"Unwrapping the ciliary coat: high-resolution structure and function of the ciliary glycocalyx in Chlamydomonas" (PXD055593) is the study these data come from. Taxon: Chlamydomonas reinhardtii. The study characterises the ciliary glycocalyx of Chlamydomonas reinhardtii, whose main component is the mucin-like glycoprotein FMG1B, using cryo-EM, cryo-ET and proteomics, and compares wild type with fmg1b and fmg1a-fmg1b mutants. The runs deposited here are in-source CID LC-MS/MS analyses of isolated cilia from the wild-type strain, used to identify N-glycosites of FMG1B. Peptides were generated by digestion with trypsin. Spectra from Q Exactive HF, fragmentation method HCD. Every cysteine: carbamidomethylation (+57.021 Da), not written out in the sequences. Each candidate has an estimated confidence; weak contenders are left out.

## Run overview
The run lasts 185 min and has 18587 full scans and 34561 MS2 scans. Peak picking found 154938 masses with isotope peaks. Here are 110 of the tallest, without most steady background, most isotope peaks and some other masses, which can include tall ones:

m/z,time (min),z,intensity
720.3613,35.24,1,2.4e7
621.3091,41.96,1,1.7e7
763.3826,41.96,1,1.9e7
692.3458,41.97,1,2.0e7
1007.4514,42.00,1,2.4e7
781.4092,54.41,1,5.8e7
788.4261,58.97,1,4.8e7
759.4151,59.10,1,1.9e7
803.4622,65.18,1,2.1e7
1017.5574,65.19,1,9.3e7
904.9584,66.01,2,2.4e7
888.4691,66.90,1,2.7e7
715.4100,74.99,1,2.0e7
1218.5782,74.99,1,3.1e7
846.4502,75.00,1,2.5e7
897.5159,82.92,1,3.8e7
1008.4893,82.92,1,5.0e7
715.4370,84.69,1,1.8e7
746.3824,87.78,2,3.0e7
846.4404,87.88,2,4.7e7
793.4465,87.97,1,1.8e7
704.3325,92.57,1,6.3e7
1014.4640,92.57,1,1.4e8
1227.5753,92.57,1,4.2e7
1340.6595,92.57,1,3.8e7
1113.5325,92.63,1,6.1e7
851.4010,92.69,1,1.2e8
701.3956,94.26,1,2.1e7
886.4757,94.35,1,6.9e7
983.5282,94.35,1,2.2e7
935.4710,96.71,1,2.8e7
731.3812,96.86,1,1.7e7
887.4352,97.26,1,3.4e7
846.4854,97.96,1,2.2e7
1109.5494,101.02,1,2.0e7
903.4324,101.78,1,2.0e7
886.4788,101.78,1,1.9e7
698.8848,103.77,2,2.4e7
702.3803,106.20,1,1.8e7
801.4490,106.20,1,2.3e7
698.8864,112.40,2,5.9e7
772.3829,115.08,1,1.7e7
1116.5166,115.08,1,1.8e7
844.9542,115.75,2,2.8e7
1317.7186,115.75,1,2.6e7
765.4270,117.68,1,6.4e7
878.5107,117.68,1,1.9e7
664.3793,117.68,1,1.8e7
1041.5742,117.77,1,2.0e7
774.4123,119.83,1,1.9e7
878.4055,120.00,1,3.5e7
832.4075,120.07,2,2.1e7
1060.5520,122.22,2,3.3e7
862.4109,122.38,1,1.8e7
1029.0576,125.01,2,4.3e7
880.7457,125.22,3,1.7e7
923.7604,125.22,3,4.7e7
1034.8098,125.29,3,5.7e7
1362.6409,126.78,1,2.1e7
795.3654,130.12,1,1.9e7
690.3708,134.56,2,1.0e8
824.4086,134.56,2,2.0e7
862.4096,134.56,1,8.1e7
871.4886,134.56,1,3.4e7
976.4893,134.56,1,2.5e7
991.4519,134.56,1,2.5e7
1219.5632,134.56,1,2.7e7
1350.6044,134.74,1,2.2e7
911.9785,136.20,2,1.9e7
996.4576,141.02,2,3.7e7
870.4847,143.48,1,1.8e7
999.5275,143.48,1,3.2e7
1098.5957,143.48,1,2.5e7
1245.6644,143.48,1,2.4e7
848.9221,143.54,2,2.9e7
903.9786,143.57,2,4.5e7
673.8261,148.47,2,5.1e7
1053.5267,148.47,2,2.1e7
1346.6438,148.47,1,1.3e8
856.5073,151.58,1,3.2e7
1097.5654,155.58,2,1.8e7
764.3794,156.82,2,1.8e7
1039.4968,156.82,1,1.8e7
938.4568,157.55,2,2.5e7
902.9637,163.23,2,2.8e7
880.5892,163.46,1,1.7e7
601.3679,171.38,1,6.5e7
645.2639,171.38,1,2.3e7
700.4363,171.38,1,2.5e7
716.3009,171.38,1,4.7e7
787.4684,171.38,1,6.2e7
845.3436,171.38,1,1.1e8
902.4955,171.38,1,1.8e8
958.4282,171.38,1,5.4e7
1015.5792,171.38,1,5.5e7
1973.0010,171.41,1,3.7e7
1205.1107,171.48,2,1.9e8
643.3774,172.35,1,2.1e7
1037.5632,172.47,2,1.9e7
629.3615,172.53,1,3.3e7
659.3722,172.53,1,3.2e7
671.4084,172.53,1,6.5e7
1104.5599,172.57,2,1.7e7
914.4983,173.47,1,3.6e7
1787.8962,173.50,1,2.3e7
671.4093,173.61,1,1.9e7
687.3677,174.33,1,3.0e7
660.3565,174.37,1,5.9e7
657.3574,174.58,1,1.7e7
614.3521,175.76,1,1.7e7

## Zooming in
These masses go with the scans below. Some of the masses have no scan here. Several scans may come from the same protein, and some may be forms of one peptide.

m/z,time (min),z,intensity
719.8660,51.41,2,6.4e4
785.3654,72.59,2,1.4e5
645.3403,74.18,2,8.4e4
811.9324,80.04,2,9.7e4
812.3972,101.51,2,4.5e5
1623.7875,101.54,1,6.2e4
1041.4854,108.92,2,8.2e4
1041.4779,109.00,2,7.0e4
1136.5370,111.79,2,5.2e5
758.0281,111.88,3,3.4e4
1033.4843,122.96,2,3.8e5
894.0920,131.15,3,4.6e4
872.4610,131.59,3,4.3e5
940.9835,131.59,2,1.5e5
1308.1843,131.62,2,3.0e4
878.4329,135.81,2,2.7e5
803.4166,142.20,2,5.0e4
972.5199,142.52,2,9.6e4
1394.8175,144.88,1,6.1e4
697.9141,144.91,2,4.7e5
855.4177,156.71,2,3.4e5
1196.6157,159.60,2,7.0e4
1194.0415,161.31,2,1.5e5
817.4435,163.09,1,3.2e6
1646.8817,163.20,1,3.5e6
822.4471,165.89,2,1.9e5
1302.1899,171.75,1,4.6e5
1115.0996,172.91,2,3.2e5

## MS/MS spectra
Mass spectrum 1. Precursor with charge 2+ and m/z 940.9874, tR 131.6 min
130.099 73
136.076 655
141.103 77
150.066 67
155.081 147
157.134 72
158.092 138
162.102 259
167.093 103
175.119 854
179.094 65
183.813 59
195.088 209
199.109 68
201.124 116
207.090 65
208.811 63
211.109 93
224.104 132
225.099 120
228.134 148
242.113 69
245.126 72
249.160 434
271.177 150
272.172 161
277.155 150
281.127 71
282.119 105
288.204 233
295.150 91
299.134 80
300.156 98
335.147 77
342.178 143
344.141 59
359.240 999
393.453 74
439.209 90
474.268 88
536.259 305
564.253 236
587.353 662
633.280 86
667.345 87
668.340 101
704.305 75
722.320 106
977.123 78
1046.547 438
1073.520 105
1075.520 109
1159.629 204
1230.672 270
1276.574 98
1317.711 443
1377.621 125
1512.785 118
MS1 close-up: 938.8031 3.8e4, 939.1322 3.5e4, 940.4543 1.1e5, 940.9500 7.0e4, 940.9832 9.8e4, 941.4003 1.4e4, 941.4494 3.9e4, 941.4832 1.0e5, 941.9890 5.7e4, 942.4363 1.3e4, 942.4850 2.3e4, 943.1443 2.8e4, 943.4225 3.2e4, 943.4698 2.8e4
Best match: PGSGAGHSALGSTVDLDALR
Estimated confidence: 99%
Source protein: Kinesin motor domain-containing protein (CHLRE_12g546100v5, A0A2K3D6I6)
Peak assignments: {"155.081": "b2", "158.092": "y1-NH3", "167.093": "int. GH-CO", "175.119": "y1", "195.088": "int. GH", "201.124": "int. TV", "207.090": "int. HS-H2O", "224.104": "b3-H2O", "225.099": "int. HS", "242.113": "b3", "271.177": "y2-NH3", "281.127": "b4-H2O", "282.119": "int. GHS", "288.204": "y2", "299.134": "b4", "300.156": "int. LDA", "359.240": "y3", "474.268": "y4", "536.259": "a7", "564.253": "b7", "587.353": "y5", "633.280": "b8-H2O", "704.305": "b9-H2O", "722.320": "b9", "1046.547": "y10", "1159.629": "y11", "1230.672": "y12", "1276.574": "b15-H2O", "1317.711": "y13"}

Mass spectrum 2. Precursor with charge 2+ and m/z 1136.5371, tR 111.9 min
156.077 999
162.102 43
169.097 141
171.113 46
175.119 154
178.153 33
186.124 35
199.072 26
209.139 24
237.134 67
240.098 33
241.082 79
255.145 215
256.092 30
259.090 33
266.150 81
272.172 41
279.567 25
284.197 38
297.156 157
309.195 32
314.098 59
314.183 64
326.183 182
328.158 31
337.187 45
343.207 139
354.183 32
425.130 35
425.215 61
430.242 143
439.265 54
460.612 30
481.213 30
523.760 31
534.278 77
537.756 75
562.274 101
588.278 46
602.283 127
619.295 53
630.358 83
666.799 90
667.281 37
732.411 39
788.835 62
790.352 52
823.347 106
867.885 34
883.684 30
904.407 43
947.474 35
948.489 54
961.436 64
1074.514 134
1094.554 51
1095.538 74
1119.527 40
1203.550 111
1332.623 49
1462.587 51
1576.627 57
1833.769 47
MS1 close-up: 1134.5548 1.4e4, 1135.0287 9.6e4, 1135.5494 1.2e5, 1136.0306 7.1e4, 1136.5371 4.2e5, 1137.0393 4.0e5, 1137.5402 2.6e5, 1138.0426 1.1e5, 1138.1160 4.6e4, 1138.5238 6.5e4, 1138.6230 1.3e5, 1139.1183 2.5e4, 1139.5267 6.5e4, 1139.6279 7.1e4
Best match: PAQQHGGGGGGGLEEEDSAVLAVH
Estimated confidence: 99%
Source protein: Uncharacterized protein (CHLRE_14g611100v5, A0A2K3CX87)
Peak assignments: {"156.077": "y1", "169.097": "b2", "171.113": "int. GL", "237.134": "y2-H2O", "241.082": "int. EE-H2O", "255.145": "y2", "259.090": "int. EE", "284.197": "int. AVL", "297.156": "b3", "326.183": "y3", "425.215": "b4", "439.265": "y4", "481.213": "b12^2", "534.278": "a5", "537.756": "b13^2", "562.274": "b5", "602.283": "b14^2", "619.295": "b6", "666.799": "b15^2", "788.835": "b17^2", "790.352": "b9", "823.347": "b18-H2O^2", "904.407": "b11", "961.436": "b12", "1074.514": "b13", "1203.550": "b14"}

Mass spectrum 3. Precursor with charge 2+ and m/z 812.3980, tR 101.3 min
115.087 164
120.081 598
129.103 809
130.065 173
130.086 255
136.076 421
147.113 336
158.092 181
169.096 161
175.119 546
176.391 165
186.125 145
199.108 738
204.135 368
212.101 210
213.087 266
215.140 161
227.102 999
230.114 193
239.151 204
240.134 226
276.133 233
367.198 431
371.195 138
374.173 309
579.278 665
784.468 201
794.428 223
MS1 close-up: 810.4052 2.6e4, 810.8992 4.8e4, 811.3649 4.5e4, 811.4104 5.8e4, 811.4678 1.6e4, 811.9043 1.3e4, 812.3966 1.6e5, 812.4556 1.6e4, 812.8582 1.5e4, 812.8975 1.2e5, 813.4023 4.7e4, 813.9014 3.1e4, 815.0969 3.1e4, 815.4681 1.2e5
Best match: PEFQWTQKPDYGK
Estimated confidence: 99%
Source protein: Uncharacterized protein (CHLRE_09g393954v5, A8J098)
Peak assignments: {"120.081": "immonium F", "129.103": "y1-H2O", "130.086": "y1-NH3", "136.076": "immonium Y", "147.113": "y1", "186.125": "y2-H2O", "199.108": "a2", "204.135": "y2", "212.101": "int. TQ-H2O", "213.087": "int. PD", "227.102": "b2", "230.114": "int. TQ", "276.133": "int. FQ", "367.198": "y3", "374.173": "b3", "579.278": "y5"}

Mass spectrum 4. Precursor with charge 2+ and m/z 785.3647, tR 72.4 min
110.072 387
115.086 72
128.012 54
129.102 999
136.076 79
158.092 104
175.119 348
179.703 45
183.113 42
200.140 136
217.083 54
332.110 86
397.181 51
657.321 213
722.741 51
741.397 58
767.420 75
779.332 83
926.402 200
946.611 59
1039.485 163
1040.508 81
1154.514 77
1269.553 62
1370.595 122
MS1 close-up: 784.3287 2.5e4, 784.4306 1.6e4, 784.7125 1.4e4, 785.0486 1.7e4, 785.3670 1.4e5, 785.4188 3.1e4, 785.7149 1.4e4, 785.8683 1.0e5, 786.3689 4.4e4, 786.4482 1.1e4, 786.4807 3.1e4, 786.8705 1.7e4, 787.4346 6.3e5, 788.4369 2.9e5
Best match: AKTDDIFMSEQER
Estimated confidence: 99%
Source protein: Uncharacterized protein (CHLRE_02g145850v5, A8J0X0)
Peak assignments: {"158.092": "y1-NH3", "175.119": "y1", "183.113": "b2-NH3", "200.140": "b2", "332.110": "int. TDD", "779.332": "y6", "926.402": "y7", "1039.485": "y8", "1154.514": "y9", "1269.553": "y10", "1370.595": "y11"}

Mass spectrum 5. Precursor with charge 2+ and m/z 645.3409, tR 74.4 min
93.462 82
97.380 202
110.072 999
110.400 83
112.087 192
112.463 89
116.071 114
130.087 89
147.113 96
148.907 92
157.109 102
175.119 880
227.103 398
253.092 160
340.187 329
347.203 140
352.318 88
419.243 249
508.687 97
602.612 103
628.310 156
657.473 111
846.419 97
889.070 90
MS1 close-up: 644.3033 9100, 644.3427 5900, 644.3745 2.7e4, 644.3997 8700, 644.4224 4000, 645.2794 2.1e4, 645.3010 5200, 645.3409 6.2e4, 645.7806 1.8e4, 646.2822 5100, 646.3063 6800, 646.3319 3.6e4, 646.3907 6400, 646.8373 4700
Best match: not identified

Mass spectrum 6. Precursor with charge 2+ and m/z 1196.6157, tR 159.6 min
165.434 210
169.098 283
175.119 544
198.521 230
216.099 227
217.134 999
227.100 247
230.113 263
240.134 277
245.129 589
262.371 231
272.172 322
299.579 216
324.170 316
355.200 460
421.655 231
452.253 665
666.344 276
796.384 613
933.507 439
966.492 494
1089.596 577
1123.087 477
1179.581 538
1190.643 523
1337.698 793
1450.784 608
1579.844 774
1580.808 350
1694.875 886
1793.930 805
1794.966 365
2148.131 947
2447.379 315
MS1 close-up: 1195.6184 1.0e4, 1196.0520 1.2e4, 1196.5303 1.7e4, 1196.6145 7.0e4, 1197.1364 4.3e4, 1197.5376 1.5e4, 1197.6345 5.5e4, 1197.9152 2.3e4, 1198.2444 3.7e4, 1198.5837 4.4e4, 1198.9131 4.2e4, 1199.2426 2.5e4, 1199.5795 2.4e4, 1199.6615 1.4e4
Best match: FPPEKVDEIFTGVATAETTLAR
Estimated confidence: 90%
Source protein: Uncharacterized protein (CHLRE_14g611100v5, A0A2K3CX87)
Peak assignments: {"175.119": "y1", "217.134": "a2", "245.129": "b2", "324.170": "b3-H2O", "355.200": "int. PEK", "452.253": "int. PPEK", "666.344": "int. PPEKVD", "796.384": "b7-NH3", "933.507": "y9", "1089.596": "y11", "1123.087": "y21^2", "1190.643": "y12", "1337.698": "y13", "1450.784": "y14", "1579.844": "y15", "1694.875": "y16", "1793.930": "y17", "2148.131": "y20"}

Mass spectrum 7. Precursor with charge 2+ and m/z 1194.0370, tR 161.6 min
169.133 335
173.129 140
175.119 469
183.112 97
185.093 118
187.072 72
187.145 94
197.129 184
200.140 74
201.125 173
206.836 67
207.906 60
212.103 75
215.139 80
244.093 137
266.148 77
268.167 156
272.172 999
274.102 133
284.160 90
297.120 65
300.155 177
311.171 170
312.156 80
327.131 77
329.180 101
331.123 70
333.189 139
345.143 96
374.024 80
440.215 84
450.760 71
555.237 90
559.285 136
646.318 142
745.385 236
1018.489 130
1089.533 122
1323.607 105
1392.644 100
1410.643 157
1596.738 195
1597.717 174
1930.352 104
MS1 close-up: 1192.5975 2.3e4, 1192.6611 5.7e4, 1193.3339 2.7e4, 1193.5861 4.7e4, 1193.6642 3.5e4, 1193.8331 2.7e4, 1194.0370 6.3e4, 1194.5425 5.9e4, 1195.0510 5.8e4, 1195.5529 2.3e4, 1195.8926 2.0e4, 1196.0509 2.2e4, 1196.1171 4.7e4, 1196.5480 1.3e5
Best match: DALTGDAFWSSFATGDVSPEASR
Estimated confidence: 90%
Source protein: Protein kinase domain-containing protein (CHLRE_17g739250v5, A0A2K3CRL8)
Peak assignments: {"175.119": "y1", "187.072": "b2", "244.093": "int. GDA", "274.102": "int. TGD", "284.160": "int. VSP", "300.155": "b3", "333.189": "y3", "345.143": "int. TGDA", "440.215": "b5-H2O", "555.237": "b6-H2O", "559.285": "y5", "646.318": "y6", "745.385": "y7", "1018.489": "y10", "1089.533": "y11", "1323.607": "y13", "1392.644": "y14-H2O", "1410.643": "y14", "1596.738": "y15"}

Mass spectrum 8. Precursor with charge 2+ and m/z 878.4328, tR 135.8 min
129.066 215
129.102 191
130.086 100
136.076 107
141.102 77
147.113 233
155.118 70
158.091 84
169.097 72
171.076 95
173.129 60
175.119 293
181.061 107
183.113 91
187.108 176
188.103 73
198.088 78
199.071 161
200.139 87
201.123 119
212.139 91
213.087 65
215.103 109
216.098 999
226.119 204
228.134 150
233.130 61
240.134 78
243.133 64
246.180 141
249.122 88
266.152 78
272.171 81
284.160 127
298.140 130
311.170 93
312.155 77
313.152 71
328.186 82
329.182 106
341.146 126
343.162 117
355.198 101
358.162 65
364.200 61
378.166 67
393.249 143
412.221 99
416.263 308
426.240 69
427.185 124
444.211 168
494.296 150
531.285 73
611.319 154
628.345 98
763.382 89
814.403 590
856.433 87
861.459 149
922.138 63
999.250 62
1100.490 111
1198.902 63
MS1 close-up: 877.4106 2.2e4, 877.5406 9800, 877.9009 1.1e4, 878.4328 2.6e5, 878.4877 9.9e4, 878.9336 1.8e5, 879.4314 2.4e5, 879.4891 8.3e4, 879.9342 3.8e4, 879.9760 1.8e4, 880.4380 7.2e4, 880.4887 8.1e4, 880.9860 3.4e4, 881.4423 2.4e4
Best match: TNLDVLEDSSGMTFVK
Estimated confidence: 99%
Source protein: Kinesin motor domain-containing protein (CHLRE_12g546100v5, A0A2K3D6I6)
Peak assignments: {"129.102": "y1-H2O", "130.086": "y1-NH3", "147.113": "y1", "188.103": "a2", "198.088": "b2-H2O", "199.071": "b2-NH3", "216.098": "b2", "246.180": "y2", "311.170": "b3-H2O", "312.155": "b3-NH3", "328.186": "int. LDV", "329.182": "b3", "343.162": "int. NLD", "358.162": "int. LED", "393.249": "y3", "427.185": "b4-NH3", "444.211": "b4", "494.296": "y4", "1100.490": "y10"}

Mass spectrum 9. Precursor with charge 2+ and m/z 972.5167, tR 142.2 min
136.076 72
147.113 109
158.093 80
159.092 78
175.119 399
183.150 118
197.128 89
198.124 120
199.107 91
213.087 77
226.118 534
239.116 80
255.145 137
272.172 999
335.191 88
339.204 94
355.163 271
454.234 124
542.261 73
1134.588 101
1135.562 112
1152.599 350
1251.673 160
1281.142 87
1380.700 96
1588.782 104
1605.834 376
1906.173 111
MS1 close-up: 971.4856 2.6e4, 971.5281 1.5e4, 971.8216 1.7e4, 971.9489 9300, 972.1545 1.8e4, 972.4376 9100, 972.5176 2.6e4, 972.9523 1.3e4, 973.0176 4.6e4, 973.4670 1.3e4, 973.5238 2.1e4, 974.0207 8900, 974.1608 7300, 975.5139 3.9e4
Best match: IPQPQEVPQRPAMHTSK
Estimated confidence: 90%
Source protein: Uncharacterized protein (CHLRE_09g393954v5, A8J098)
Peak assignments: {"147.113": "y1", "183.150": "a2", "335.191": "y3", "339.204": "b3", "355.163": "int. PQE", "454.234": "y4-H2O", "1134.588": "y10-H2O", "1135.562": "y10-NH3", "1152.599": "y10", "1251.673": "y11", "1380.700": "y12", "1588.782": "y14-NH3", "1605.834": "y14"}

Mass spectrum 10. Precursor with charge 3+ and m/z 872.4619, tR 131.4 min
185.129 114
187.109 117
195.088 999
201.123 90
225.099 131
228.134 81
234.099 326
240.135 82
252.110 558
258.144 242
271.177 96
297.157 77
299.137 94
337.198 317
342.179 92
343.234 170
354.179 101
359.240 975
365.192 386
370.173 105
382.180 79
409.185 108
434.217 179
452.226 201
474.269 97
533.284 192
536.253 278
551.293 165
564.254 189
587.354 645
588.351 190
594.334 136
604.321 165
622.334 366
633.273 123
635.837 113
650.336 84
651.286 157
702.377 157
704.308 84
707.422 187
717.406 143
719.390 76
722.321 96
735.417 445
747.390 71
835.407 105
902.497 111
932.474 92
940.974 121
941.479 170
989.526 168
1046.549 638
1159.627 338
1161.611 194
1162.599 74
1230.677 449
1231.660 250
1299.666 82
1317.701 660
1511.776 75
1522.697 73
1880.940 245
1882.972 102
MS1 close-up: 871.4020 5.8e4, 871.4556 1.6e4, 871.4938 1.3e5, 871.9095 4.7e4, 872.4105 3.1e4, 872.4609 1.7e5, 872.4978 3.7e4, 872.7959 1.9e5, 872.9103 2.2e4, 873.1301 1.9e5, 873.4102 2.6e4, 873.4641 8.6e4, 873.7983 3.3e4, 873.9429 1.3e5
Relative to scan 1, the neutral mass is about 734.40 Da heavier. The two peak together, so the shorter may have broken off the longer in the ion source. The peaks in common include that scan's y3, y4, y5, y10, y11, y12 and y13.
Best match: HGGLSVALPGSGAGHSALGSTVDLDALR
Estimated confidence: 99%
Source protein: Kinesin motor domain-containing protein (CHLRE_12g546100v5, A0A2K3D6I6)
Peak assignments: {"185.129": "int. AL", "187.109": "int. SV", "195.088": "b2", "201.123": "int. LS", "225.099": "int. HS", "228.134": "int. GGL", "234.099": "b3-H2O", "240.135": "int. GLS-H2O", "252.110": "b3", "258.144": "int. GLS", "271.177": "y2-NH3", "299.137": "int. PGSG", "337.198": "a4", "359.240": "y3", "365.192": "b4", "370.173": "int. PGSGA", "434.217": "b5-H2O", "452.226": "b5", "474.269": "y4", "533.284": "b6-H2O", "551.293": "b6", "587.354": "y5", "594.334": "a7", "604.321": "b7-H2O", "622.334": "b7", "702.377": "y6", "707.422": "a8", "717.406": "b8-H2O", "735.417": "b8", "747.390": "y15-H2O^2", "902.497": "y8", "932.474": "y20-NH3^2", "940.974": "y20^2", "941.479": "y20^2 isotope", "989.526": "y9", "1046.549": "y10", "1159.627": "y11", "1161.611": "b14", "1230.677": "y12", "1317.701": "y13", "1511.776": "y15", "1880.940": "y20"}

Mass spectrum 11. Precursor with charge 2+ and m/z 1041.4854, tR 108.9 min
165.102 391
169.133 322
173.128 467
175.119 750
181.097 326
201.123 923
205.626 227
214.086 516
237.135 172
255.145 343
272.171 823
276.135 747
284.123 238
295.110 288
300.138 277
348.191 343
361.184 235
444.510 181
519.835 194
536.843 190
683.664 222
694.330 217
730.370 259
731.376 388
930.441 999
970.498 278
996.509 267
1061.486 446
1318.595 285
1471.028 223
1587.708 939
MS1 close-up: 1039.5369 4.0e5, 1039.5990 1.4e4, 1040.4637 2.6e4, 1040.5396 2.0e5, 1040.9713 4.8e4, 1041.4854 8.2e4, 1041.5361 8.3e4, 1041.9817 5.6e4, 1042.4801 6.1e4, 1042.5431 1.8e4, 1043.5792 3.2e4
Best match: TVFM[Oxidation]PTAEQMPVCAAAGER
Estimated confidence: 90%
Source protein: Uncharacterized protein (CHLRE_02g145850v5, A8J0X0)
Peak assignments: {"173.128": "a2", "175.119": "y1", "201.123": "b2", "295.110": "int. FM[Oxidation]", "348.191": "b3", "361.184": "y3", "930.441": "y9", "1061.486": "y10", "1318.595": "y12", "1587.708": "y15"}

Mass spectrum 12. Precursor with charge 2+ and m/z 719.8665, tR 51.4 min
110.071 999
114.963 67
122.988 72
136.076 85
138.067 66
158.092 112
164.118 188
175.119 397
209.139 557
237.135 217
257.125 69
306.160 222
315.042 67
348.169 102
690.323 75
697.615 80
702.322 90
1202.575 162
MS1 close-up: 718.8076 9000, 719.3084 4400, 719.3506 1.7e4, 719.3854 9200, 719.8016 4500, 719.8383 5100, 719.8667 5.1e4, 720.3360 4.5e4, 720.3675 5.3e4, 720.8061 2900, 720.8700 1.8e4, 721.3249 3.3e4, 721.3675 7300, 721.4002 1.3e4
Best match: HVEQLMQQQAAR
Estimated confidence: 60%
Next best: something else (40%)
Source protein: Kinesin motor domain-containing protein (CHLRE_12g546100v5, A0A2K3D6I6), if the peptide is right
Peak assignments: {"110.071": "immonium H", "158.092": "y1-NH3", "175.119": "y1", "209.139": "a2", "237.135": "b2", "257.125": "int. QQ", "348.169": "b3-H2O", "1202.575": "y10"}

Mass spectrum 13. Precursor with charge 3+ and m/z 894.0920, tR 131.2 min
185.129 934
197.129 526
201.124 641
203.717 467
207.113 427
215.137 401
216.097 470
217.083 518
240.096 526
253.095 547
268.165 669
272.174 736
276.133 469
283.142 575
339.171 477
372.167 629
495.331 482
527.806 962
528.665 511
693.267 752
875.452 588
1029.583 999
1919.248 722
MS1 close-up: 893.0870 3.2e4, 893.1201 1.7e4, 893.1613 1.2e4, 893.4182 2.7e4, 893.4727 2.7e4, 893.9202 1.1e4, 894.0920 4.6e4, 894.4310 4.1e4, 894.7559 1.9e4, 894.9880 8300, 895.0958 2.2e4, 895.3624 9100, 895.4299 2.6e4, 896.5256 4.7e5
Best match: no confident match

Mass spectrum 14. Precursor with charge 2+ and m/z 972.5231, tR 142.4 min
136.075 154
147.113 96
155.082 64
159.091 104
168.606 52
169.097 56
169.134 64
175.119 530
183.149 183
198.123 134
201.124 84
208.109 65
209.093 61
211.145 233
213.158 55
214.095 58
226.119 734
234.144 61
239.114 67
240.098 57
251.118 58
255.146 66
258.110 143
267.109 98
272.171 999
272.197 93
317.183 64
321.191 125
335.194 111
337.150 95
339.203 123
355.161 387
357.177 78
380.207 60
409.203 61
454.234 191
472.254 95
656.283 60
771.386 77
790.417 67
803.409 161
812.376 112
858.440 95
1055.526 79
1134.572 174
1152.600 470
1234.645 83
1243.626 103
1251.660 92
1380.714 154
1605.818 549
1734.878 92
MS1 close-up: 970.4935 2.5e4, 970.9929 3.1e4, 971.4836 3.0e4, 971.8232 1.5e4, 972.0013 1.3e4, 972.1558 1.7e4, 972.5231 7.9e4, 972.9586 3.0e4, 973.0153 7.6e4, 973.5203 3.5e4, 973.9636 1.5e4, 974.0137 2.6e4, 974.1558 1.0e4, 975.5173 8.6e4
The same precursor as scan 9 and at about the same time. Shared peaks include scan 9's b3, y1, y3, y10, y11, y12 and y14.
Best match: IPQPQEVPQRPAMHTSK
Estimated confidence: 99%
Source protein: Uncharacterized protein (CHLRE_09g393954v5, A8J098)
Peak assignments: {"147.113": "y1", "183.149": "a2", "211.145": "b2", "234.144": "y2", "317.183": "y3-H2O", "321.191": "b3-H2O", "335.194": "y3", "337.150": "int. PQE-H2O", "339.203": "b3", "355.161": "int. PQE", "357.177": "int. QEV", "454.234": "y4-H2O", "472.254": "y4", "771.386": "y7", "803.409": "y14^2", "858.440": "y15-H2O^2", "1055.526": "y9", "1134.572": "y10-H2O", "1152.600": "y10", "1234.645": "y11-NH3", "1251.660": "y11", "1380.714": "y12", "1605.818": "y14"}

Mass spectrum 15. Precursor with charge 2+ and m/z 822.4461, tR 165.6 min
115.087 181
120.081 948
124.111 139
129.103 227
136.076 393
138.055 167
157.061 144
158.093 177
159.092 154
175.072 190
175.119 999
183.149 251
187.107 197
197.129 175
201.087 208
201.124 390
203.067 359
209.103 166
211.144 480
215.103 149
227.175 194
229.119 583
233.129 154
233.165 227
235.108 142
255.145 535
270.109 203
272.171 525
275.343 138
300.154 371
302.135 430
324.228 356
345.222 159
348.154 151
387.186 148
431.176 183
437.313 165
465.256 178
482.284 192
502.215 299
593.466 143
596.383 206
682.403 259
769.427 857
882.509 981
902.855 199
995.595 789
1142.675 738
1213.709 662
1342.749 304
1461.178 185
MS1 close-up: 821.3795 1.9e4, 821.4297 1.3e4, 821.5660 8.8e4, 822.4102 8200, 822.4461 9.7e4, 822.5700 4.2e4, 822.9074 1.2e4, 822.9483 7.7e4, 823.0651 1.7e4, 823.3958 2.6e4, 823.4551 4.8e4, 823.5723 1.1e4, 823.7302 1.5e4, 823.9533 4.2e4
Best match: SDVEAFLLSSLHAVR
Estimated confidence: 99%
Source protein: Uncharacterized protein (CHLRE_07g317850v5, A8I6L8)
Peak assignments: {"120.081": "immonium F", "158.093": "y1-NH3", "175.072": "a2", "175.119": "y1", "187.107": "int. DV-CO", "201.087": "int. EA", "201.124": "int. LS", "203.067": "b2", "209.103": "int. HA", "215.103": "int. DV", "227.175": "int. LL", "229.119": "int. VE", "300.154": "int. VEA", "302.135": "b3", "345.222": "y3", "348.154": "int. EAF", "431.176": "b4", "465.256": "y4-NH3", "482.284": "y4", "502.215": "b5", "682.403": "y6", "769.427": "y7", "882.509": "y8", "995.595": "y9", "1142.675": "y10", "1213.709": "y11", "1342.749": "y12"}

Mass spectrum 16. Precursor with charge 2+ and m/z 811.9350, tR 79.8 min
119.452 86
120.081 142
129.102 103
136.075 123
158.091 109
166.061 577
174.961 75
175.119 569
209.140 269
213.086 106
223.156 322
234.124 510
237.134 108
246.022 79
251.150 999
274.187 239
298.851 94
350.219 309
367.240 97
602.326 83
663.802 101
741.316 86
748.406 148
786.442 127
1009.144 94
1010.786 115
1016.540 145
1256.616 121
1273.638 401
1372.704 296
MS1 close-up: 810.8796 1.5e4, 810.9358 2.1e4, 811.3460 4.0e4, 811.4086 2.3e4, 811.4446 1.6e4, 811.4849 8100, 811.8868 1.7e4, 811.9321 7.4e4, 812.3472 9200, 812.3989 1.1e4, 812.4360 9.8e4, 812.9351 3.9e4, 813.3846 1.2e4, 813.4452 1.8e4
Best match: IHVQETEALQAEVR
Estimated confidence: 99%
Source protein: Uncharacterized protein (CHLRE_07g317850v5, A8I6L8)
Peak assignments: {"158.091": "y1-NH3", "175.119": "y1", "209.140": "int. HV-CO", "223.156": "a2", "237.134": "int. HV", "251.150": "b2", "274.187": "y2", "350.219": "b3", "602.326": "y5", "786.442": "y7", "1016.540": "y9", "1256.616": "y11-NH3", "1273.638": "y11", "1372.704": "y12"}

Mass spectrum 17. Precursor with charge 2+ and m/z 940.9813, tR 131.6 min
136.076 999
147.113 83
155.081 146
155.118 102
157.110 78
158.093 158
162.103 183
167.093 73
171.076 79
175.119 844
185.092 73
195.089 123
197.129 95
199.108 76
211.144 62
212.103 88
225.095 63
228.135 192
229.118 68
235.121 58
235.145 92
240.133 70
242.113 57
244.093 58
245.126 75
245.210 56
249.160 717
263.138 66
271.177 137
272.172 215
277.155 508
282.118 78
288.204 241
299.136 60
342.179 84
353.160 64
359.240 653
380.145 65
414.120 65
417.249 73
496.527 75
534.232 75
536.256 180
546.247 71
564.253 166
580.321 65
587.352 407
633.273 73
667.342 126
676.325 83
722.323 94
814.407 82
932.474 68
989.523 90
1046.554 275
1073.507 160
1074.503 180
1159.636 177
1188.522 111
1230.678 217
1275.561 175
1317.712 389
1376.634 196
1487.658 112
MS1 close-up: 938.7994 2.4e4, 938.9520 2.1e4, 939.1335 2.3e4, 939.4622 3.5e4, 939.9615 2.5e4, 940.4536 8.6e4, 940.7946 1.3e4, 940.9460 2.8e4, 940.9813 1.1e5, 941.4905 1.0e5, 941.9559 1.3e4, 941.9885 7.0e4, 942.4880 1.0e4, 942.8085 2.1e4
Same precursor as scan 1 and at about the same time. Shared peaks include that scan's y1, y2, y3, y5, y10, y11, y12 and y13.
Best match: PGSGAGHSALGSTVDLDALR
Estimated confidence: 99%
Source protein: Kinesin motor domain-containing protein (CHLRE_12g546100v5, A0A2K3D6I6)
Peak assignments: {"155.081": "b2", "157.110": "y1-H2O", "158.093": "y1-NH3", "167.093": "int. GH-CO", "175.119": "y1", "195.089": "int. GH", "229.118": "int. DL", "242.113": "b3", "271.177": "y2-NH3", "282.118": "int. GHS", "288.204": "y2", "299.136": "b4", "353.160": "int. AGHS", "359.240": "y3", "536.256": "a7", "546.247": "b7-H2O", "564.253": "b7", "580.321": "y11^2", "587.352": "y5", "633.273": "b8-H2O", "722.323": "b9", "932.474": "precursor-NH3^2", "989.523": "y9", "1046.554": "y10", "1159.636": "y11", "1230.678": "y12", "1317.712": "y13"}

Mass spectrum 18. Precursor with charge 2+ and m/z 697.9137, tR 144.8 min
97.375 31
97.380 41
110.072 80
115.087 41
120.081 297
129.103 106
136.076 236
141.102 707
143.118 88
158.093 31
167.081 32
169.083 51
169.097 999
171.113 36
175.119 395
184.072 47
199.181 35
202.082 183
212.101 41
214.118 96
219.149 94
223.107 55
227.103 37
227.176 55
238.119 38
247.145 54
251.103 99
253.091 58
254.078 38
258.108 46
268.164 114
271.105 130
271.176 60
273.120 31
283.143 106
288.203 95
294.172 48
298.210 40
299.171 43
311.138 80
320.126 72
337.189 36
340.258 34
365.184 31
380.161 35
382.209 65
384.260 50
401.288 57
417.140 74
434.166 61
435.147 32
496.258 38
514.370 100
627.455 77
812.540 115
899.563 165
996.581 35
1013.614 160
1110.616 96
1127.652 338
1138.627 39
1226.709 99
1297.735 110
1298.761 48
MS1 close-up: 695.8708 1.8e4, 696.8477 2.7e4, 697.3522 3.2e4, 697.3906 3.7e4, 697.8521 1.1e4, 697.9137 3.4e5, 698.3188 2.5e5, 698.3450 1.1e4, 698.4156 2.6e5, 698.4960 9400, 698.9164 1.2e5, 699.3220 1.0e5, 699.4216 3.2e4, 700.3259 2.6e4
Best match: PAVNNSNALLLLR
Estimated confidence: 99%
Source protein: Uncharacterized protein (CHLRE_14g611100v5, A0A2K3CX87)
Peak assignments: {"141.102": "a2", "143.118": "int. AV-CO", "158.093": "y1-NH3", "169.097": "b2", "171.113": "int. AV", "175.119": "y1", "184.072": "int. NS-H2O", "199.181": "int. LL-CO", "202.082": "int. NS", "214.118": "int. VN", "227.176": "int. LL", "268.164": "b3", "271.176": "y2-NH3", "273.120": "int. SNA", "288.203": "y2", "298.210": "int. ALL", "299.171": "int. NAL", "340.258": "int. LLL", "365.184": "b4-NH3", "382.209": "b4", "384.260": "y3-NH3", "401.288": "y3", "496.258": "b5", "514.370": "y4", "627.455": "y5", "812.540": "y7", "899.563": "y8", "996.581": "y9-NH3", "1013.614": "y9", "1110.616": "y10-NH3", "1127.652": "y10", "1226.709": "y11"}

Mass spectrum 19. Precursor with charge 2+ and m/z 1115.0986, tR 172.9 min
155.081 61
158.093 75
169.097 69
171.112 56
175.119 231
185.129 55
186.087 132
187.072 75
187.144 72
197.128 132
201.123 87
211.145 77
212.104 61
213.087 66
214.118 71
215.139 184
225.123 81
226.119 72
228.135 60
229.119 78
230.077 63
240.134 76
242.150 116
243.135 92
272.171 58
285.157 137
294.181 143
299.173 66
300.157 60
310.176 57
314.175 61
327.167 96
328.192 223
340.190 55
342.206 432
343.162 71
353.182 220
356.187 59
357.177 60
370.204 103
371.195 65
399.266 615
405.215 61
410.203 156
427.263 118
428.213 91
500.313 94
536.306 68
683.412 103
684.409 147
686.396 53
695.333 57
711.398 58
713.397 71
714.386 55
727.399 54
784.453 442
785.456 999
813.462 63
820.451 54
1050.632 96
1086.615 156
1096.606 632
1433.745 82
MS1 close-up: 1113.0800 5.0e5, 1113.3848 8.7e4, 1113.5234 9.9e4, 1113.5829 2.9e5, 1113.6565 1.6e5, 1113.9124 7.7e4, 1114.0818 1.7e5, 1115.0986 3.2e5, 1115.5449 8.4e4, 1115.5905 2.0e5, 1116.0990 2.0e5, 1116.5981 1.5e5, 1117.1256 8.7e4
Best match: ELQGVIDNLQADLANVLEFK
Estimated confidence: 90%
Source protein: Uncharacterized protein (CHLRE_07g317850v5, A8I6L8)
Peak assignments: {"215.139": "a2", "225.123": "b2-H2O", "243.135": "b2", "294.181": "y2", "353.182": "b3-H2O", "371.195": "b3", "405.215": "y3-H2O", "410.203": "b4-H2O", "428.213": "b4", "536.306": "y4", "820.451": "y7"}

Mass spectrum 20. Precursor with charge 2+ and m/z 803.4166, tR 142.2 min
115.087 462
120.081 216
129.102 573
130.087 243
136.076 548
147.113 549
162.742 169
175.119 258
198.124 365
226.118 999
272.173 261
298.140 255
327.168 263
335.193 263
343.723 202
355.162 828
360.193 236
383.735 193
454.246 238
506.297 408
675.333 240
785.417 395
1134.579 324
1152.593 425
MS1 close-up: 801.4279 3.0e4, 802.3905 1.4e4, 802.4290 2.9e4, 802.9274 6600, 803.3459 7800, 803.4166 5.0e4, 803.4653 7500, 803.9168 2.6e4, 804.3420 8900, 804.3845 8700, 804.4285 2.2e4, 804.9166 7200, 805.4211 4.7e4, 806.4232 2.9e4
Against scan 9, this peptide measures about 338.20 Da lighter. Recurring here: that scan's y1, y3 and y10.
Best match: PQEVPQRPAMHTSK
Estimated confidence: 90%
Source protein: Uncharacterized protein (CHLRE_09g393954v5, A8J098)
Peak assignments: {"129.102": "y1-H2O", "130.087": "y1-NH3", "147.113": "y1", "198.124": "a2", "226.118": "b2", "327.168": "a3", "335.193": "y3", "355.162": "b3", "454.246": "y4-H2O", "1134.579": "b10", "1152.593": "y10"}

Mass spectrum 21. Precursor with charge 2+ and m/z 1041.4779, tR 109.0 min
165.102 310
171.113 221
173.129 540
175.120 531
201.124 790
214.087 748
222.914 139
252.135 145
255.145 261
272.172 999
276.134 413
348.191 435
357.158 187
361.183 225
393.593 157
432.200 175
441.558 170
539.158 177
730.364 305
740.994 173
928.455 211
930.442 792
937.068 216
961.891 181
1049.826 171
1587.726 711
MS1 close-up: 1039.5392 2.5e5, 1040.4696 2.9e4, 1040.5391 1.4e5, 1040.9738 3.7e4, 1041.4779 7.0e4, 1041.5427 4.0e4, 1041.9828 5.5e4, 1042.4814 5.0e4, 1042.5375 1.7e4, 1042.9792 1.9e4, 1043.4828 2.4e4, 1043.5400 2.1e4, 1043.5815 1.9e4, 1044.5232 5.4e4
Same precursor as scan 11 and at about the same time. Recurring here: that scan's b2, b3, y1, y3, y9 and y15.
Best match: TVFM[Oxidation]PTAEQMPVCAAAGER
Estimated confidence: 65%
Next best: TVFMPTAEQM[Oxidation]PVCAAAGER (25%)
The fragments leave the site open.
Source protein: Uncharacterized protein (CHLRE_02g145850v5, A8J0X0)
Peak assignments for the leading candidate: {"173.129": "a2", "175.120": "y1", "201.124": "b2", "348.191": "b3", "357.158": "int. QMP", "361.183": "y3", "930.442": "y9", "1587.726": "y15"}

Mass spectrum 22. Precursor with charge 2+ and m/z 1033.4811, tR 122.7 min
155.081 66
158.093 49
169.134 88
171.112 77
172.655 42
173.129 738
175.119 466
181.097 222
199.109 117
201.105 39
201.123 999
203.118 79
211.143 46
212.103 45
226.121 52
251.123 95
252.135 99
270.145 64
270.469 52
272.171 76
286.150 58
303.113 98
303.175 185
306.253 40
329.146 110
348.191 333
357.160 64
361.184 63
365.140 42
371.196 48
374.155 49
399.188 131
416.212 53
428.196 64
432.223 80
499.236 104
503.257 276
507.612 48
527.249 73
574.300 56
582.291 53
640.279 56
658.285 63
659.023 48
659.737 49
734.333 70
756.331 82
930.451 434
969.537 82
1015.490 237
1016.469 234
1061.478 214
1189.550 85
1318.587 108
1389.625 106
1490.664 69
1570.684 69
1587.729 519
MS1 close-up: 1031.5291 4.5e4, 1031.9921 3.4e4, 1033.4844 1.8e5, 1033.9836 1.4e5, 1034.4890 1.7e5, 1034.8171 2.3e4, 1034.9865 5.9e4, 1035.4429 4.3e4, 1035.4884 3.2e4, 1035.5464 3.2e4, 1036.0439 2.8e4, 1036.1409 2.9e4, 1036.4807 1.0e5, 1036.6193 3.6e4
Compared with scan 11, the neutral mass is about 16.01 Da lighter. Recurring here: that scan's b2, b3, y1, y3, y9, y10, y12 and y15.
Best match: TVFMPTAEQMPVCAAAGER
Estimated confidence: 99%
Source protein: Uncharacterized protein (CHLRE_02g145850v5, A8J0X0)
Peak assignments: {"158.093": "y1-NH3", "171.112": "int. PT-CO", "173.129": "a2", "175.119": "y1", "181.097": "int. PT-H2O", "199.109": "int. PT", "201.123": "b2", "252.135": "int. PTA-H2O", "270.145": "int. PTA", "286.150": "y2-H2O", "303.113": "int. CAA", "329.146": "int. AEQ", "348.191": "b3", "357.160": "int. QMP", "361.184": "y3", "399.188": "int. PTAE", "428.196": "int. PVCA", "432.223": "y4", "499.236": "int. PVCAA", "503.257": "y5", "527.249": "int. PTAEQ", "574.300": "y6", "658.285": "int. PTAEQM", "734.333": "y7", "930.451": "y9", "1061.478": "y10", "1189.550": "y11", "1318.587": "y12", "1389.625": "y13", "1490.664": "y14", "1570.684": "y15-NH3", "1587.729": "y15"}

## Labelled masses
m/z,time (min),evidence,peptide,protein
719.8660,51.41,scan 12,HVEQLMQQQAAR (uncertain),"Kinesin motor domain-containing protein (A0A2K3D6I6), if the peptide is right"
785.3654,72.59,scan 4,AKTDDIFMSEQER,Uncharacterized protein (A8J0X0)
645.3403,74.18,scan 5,unassigned,-
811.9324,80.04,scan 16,IHVQETEALQAEVR,Uncharacterized protein (A8I6L8)
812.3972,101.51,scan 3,PEFQWTQKPDYGK,Uncharacterized protein (A8J098)
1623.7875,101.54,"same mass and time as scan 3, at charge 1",PEFQWTQKPDYGK,Uncharacterized protein (A8J098)
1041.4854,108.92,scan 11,TVFM[Oxidation]PTAEQMPVCAAAGER,Uncharacterized protein (A8J0X0)
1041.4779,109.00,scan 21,TVFM[Oxidation]PTAEQMPVCAAAGER (site uncertain),Uncharacterized protein (A8J0X0)
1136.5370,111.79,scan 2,PAQQHGGGGGGGLEEEDSAVLAVH,Uncharacterized protein (A0A2K3CX87)
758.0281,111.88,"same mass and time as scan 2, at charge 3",PAQQHGGGGGGGLEEEDSAVLAVH,Uncharacterized protein (A0A2K3CX87)
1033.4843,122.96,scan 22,TVFMPTAEQMPVCAAAGER,Uncharacterized protein (A8J0X0)
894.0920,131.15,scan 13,unassigned,-
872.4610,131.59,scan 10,HGGLSVALPGSGAGHSALGSTVDLDALR,Kinesin motor domain-containing protein (A0A2K3D6I6)
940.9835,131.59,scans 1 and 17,PGSGAGHSALGSTVDLDALR,Kinesin motor domain-containing protein (A0A2K3D6I6)
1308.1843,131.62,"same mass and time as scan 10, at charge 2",HGGLSVALPGSGAGHSALGSTVDLDALR,Kinesin motor domain-containing protein (A0A2K3D6I6)
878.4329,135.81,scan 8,TNLDVLEDSSGMTFVK,Kinesin motor domain-containing protein (A0A2K3D6I6)
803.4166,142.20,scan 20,PQEVPQRPAMHTSK,Uncharacterized protein (A8J098)
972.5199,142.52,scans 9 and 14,IPQPQEVPQRPAMHTSK,Uncharacterized protein (A8J098)
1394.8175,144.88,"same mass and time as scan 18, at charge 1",PAVNNSNALLLLR,Uncharacterized protein (A0A2K3CX87)
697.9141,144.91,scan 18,PAVNNSNALLLLR,Uncharacterized protein (A0A2K3CX87)
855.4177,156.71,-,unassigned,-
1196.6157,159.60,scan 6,FPPEKVDEIFTGVATAETTLAR,Uncharacterized protein (A0A2K3CX87)
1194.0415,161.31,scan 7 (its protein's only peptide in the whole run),DALTGDAFWSSFATGDVSPEASR,Protein kinase domain-containing protein (A0A2K3CRL8) (rests on one peptide)
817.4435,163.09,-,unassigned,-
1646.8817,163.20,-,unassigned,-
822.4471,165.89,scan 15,SDVEAFLLSSLHAVR,Uncharacterized protein (A8I6L8)
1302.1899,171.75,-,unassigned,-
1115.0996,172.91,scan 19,ELQGVIDNLQADLANVLEFK,Uncharacterized protein (A8I6L8)

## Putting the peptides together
- Scans 1, 8, 10 and 17: 3 peptides of Kinesin motor domain-containing protein (CHLRE_12g546100v5, A0A2K3D6I6). These scans cover residues 228-243 and 877-904 of its 1054 residues. Scan 12 may belong here too.
- Scans 2, 6 and 18: 3 peptides of Uncharacterized protein (CHLRE_14g611100v5, A0A2K3CX87). These scans cover residues 204-225, 295-307 and 456-479 of its 479 residues.
- Scans 3, 9, 14 and 20: 3 peptides of Uncharacterized protein (CHLRE_09g393954v5, A8J098). These scans cover residues 10-26 and 123-135 of its 240 residues.
- Scans 4, 11, 21 and 22: 2 peptides of Uncharacterized protein (CHLRE_02g145850v5, A8J0X0). These scans cover residues 95-113 and 438-450 of its 475 residues.
- Scans 15, 16 and 19: 3 peptides of Uncharacterized protein (CHLRE_07g317850v5, A8I6L8). These scans cover residues 117-136, 221-234 and 340-354 of its 446 residues.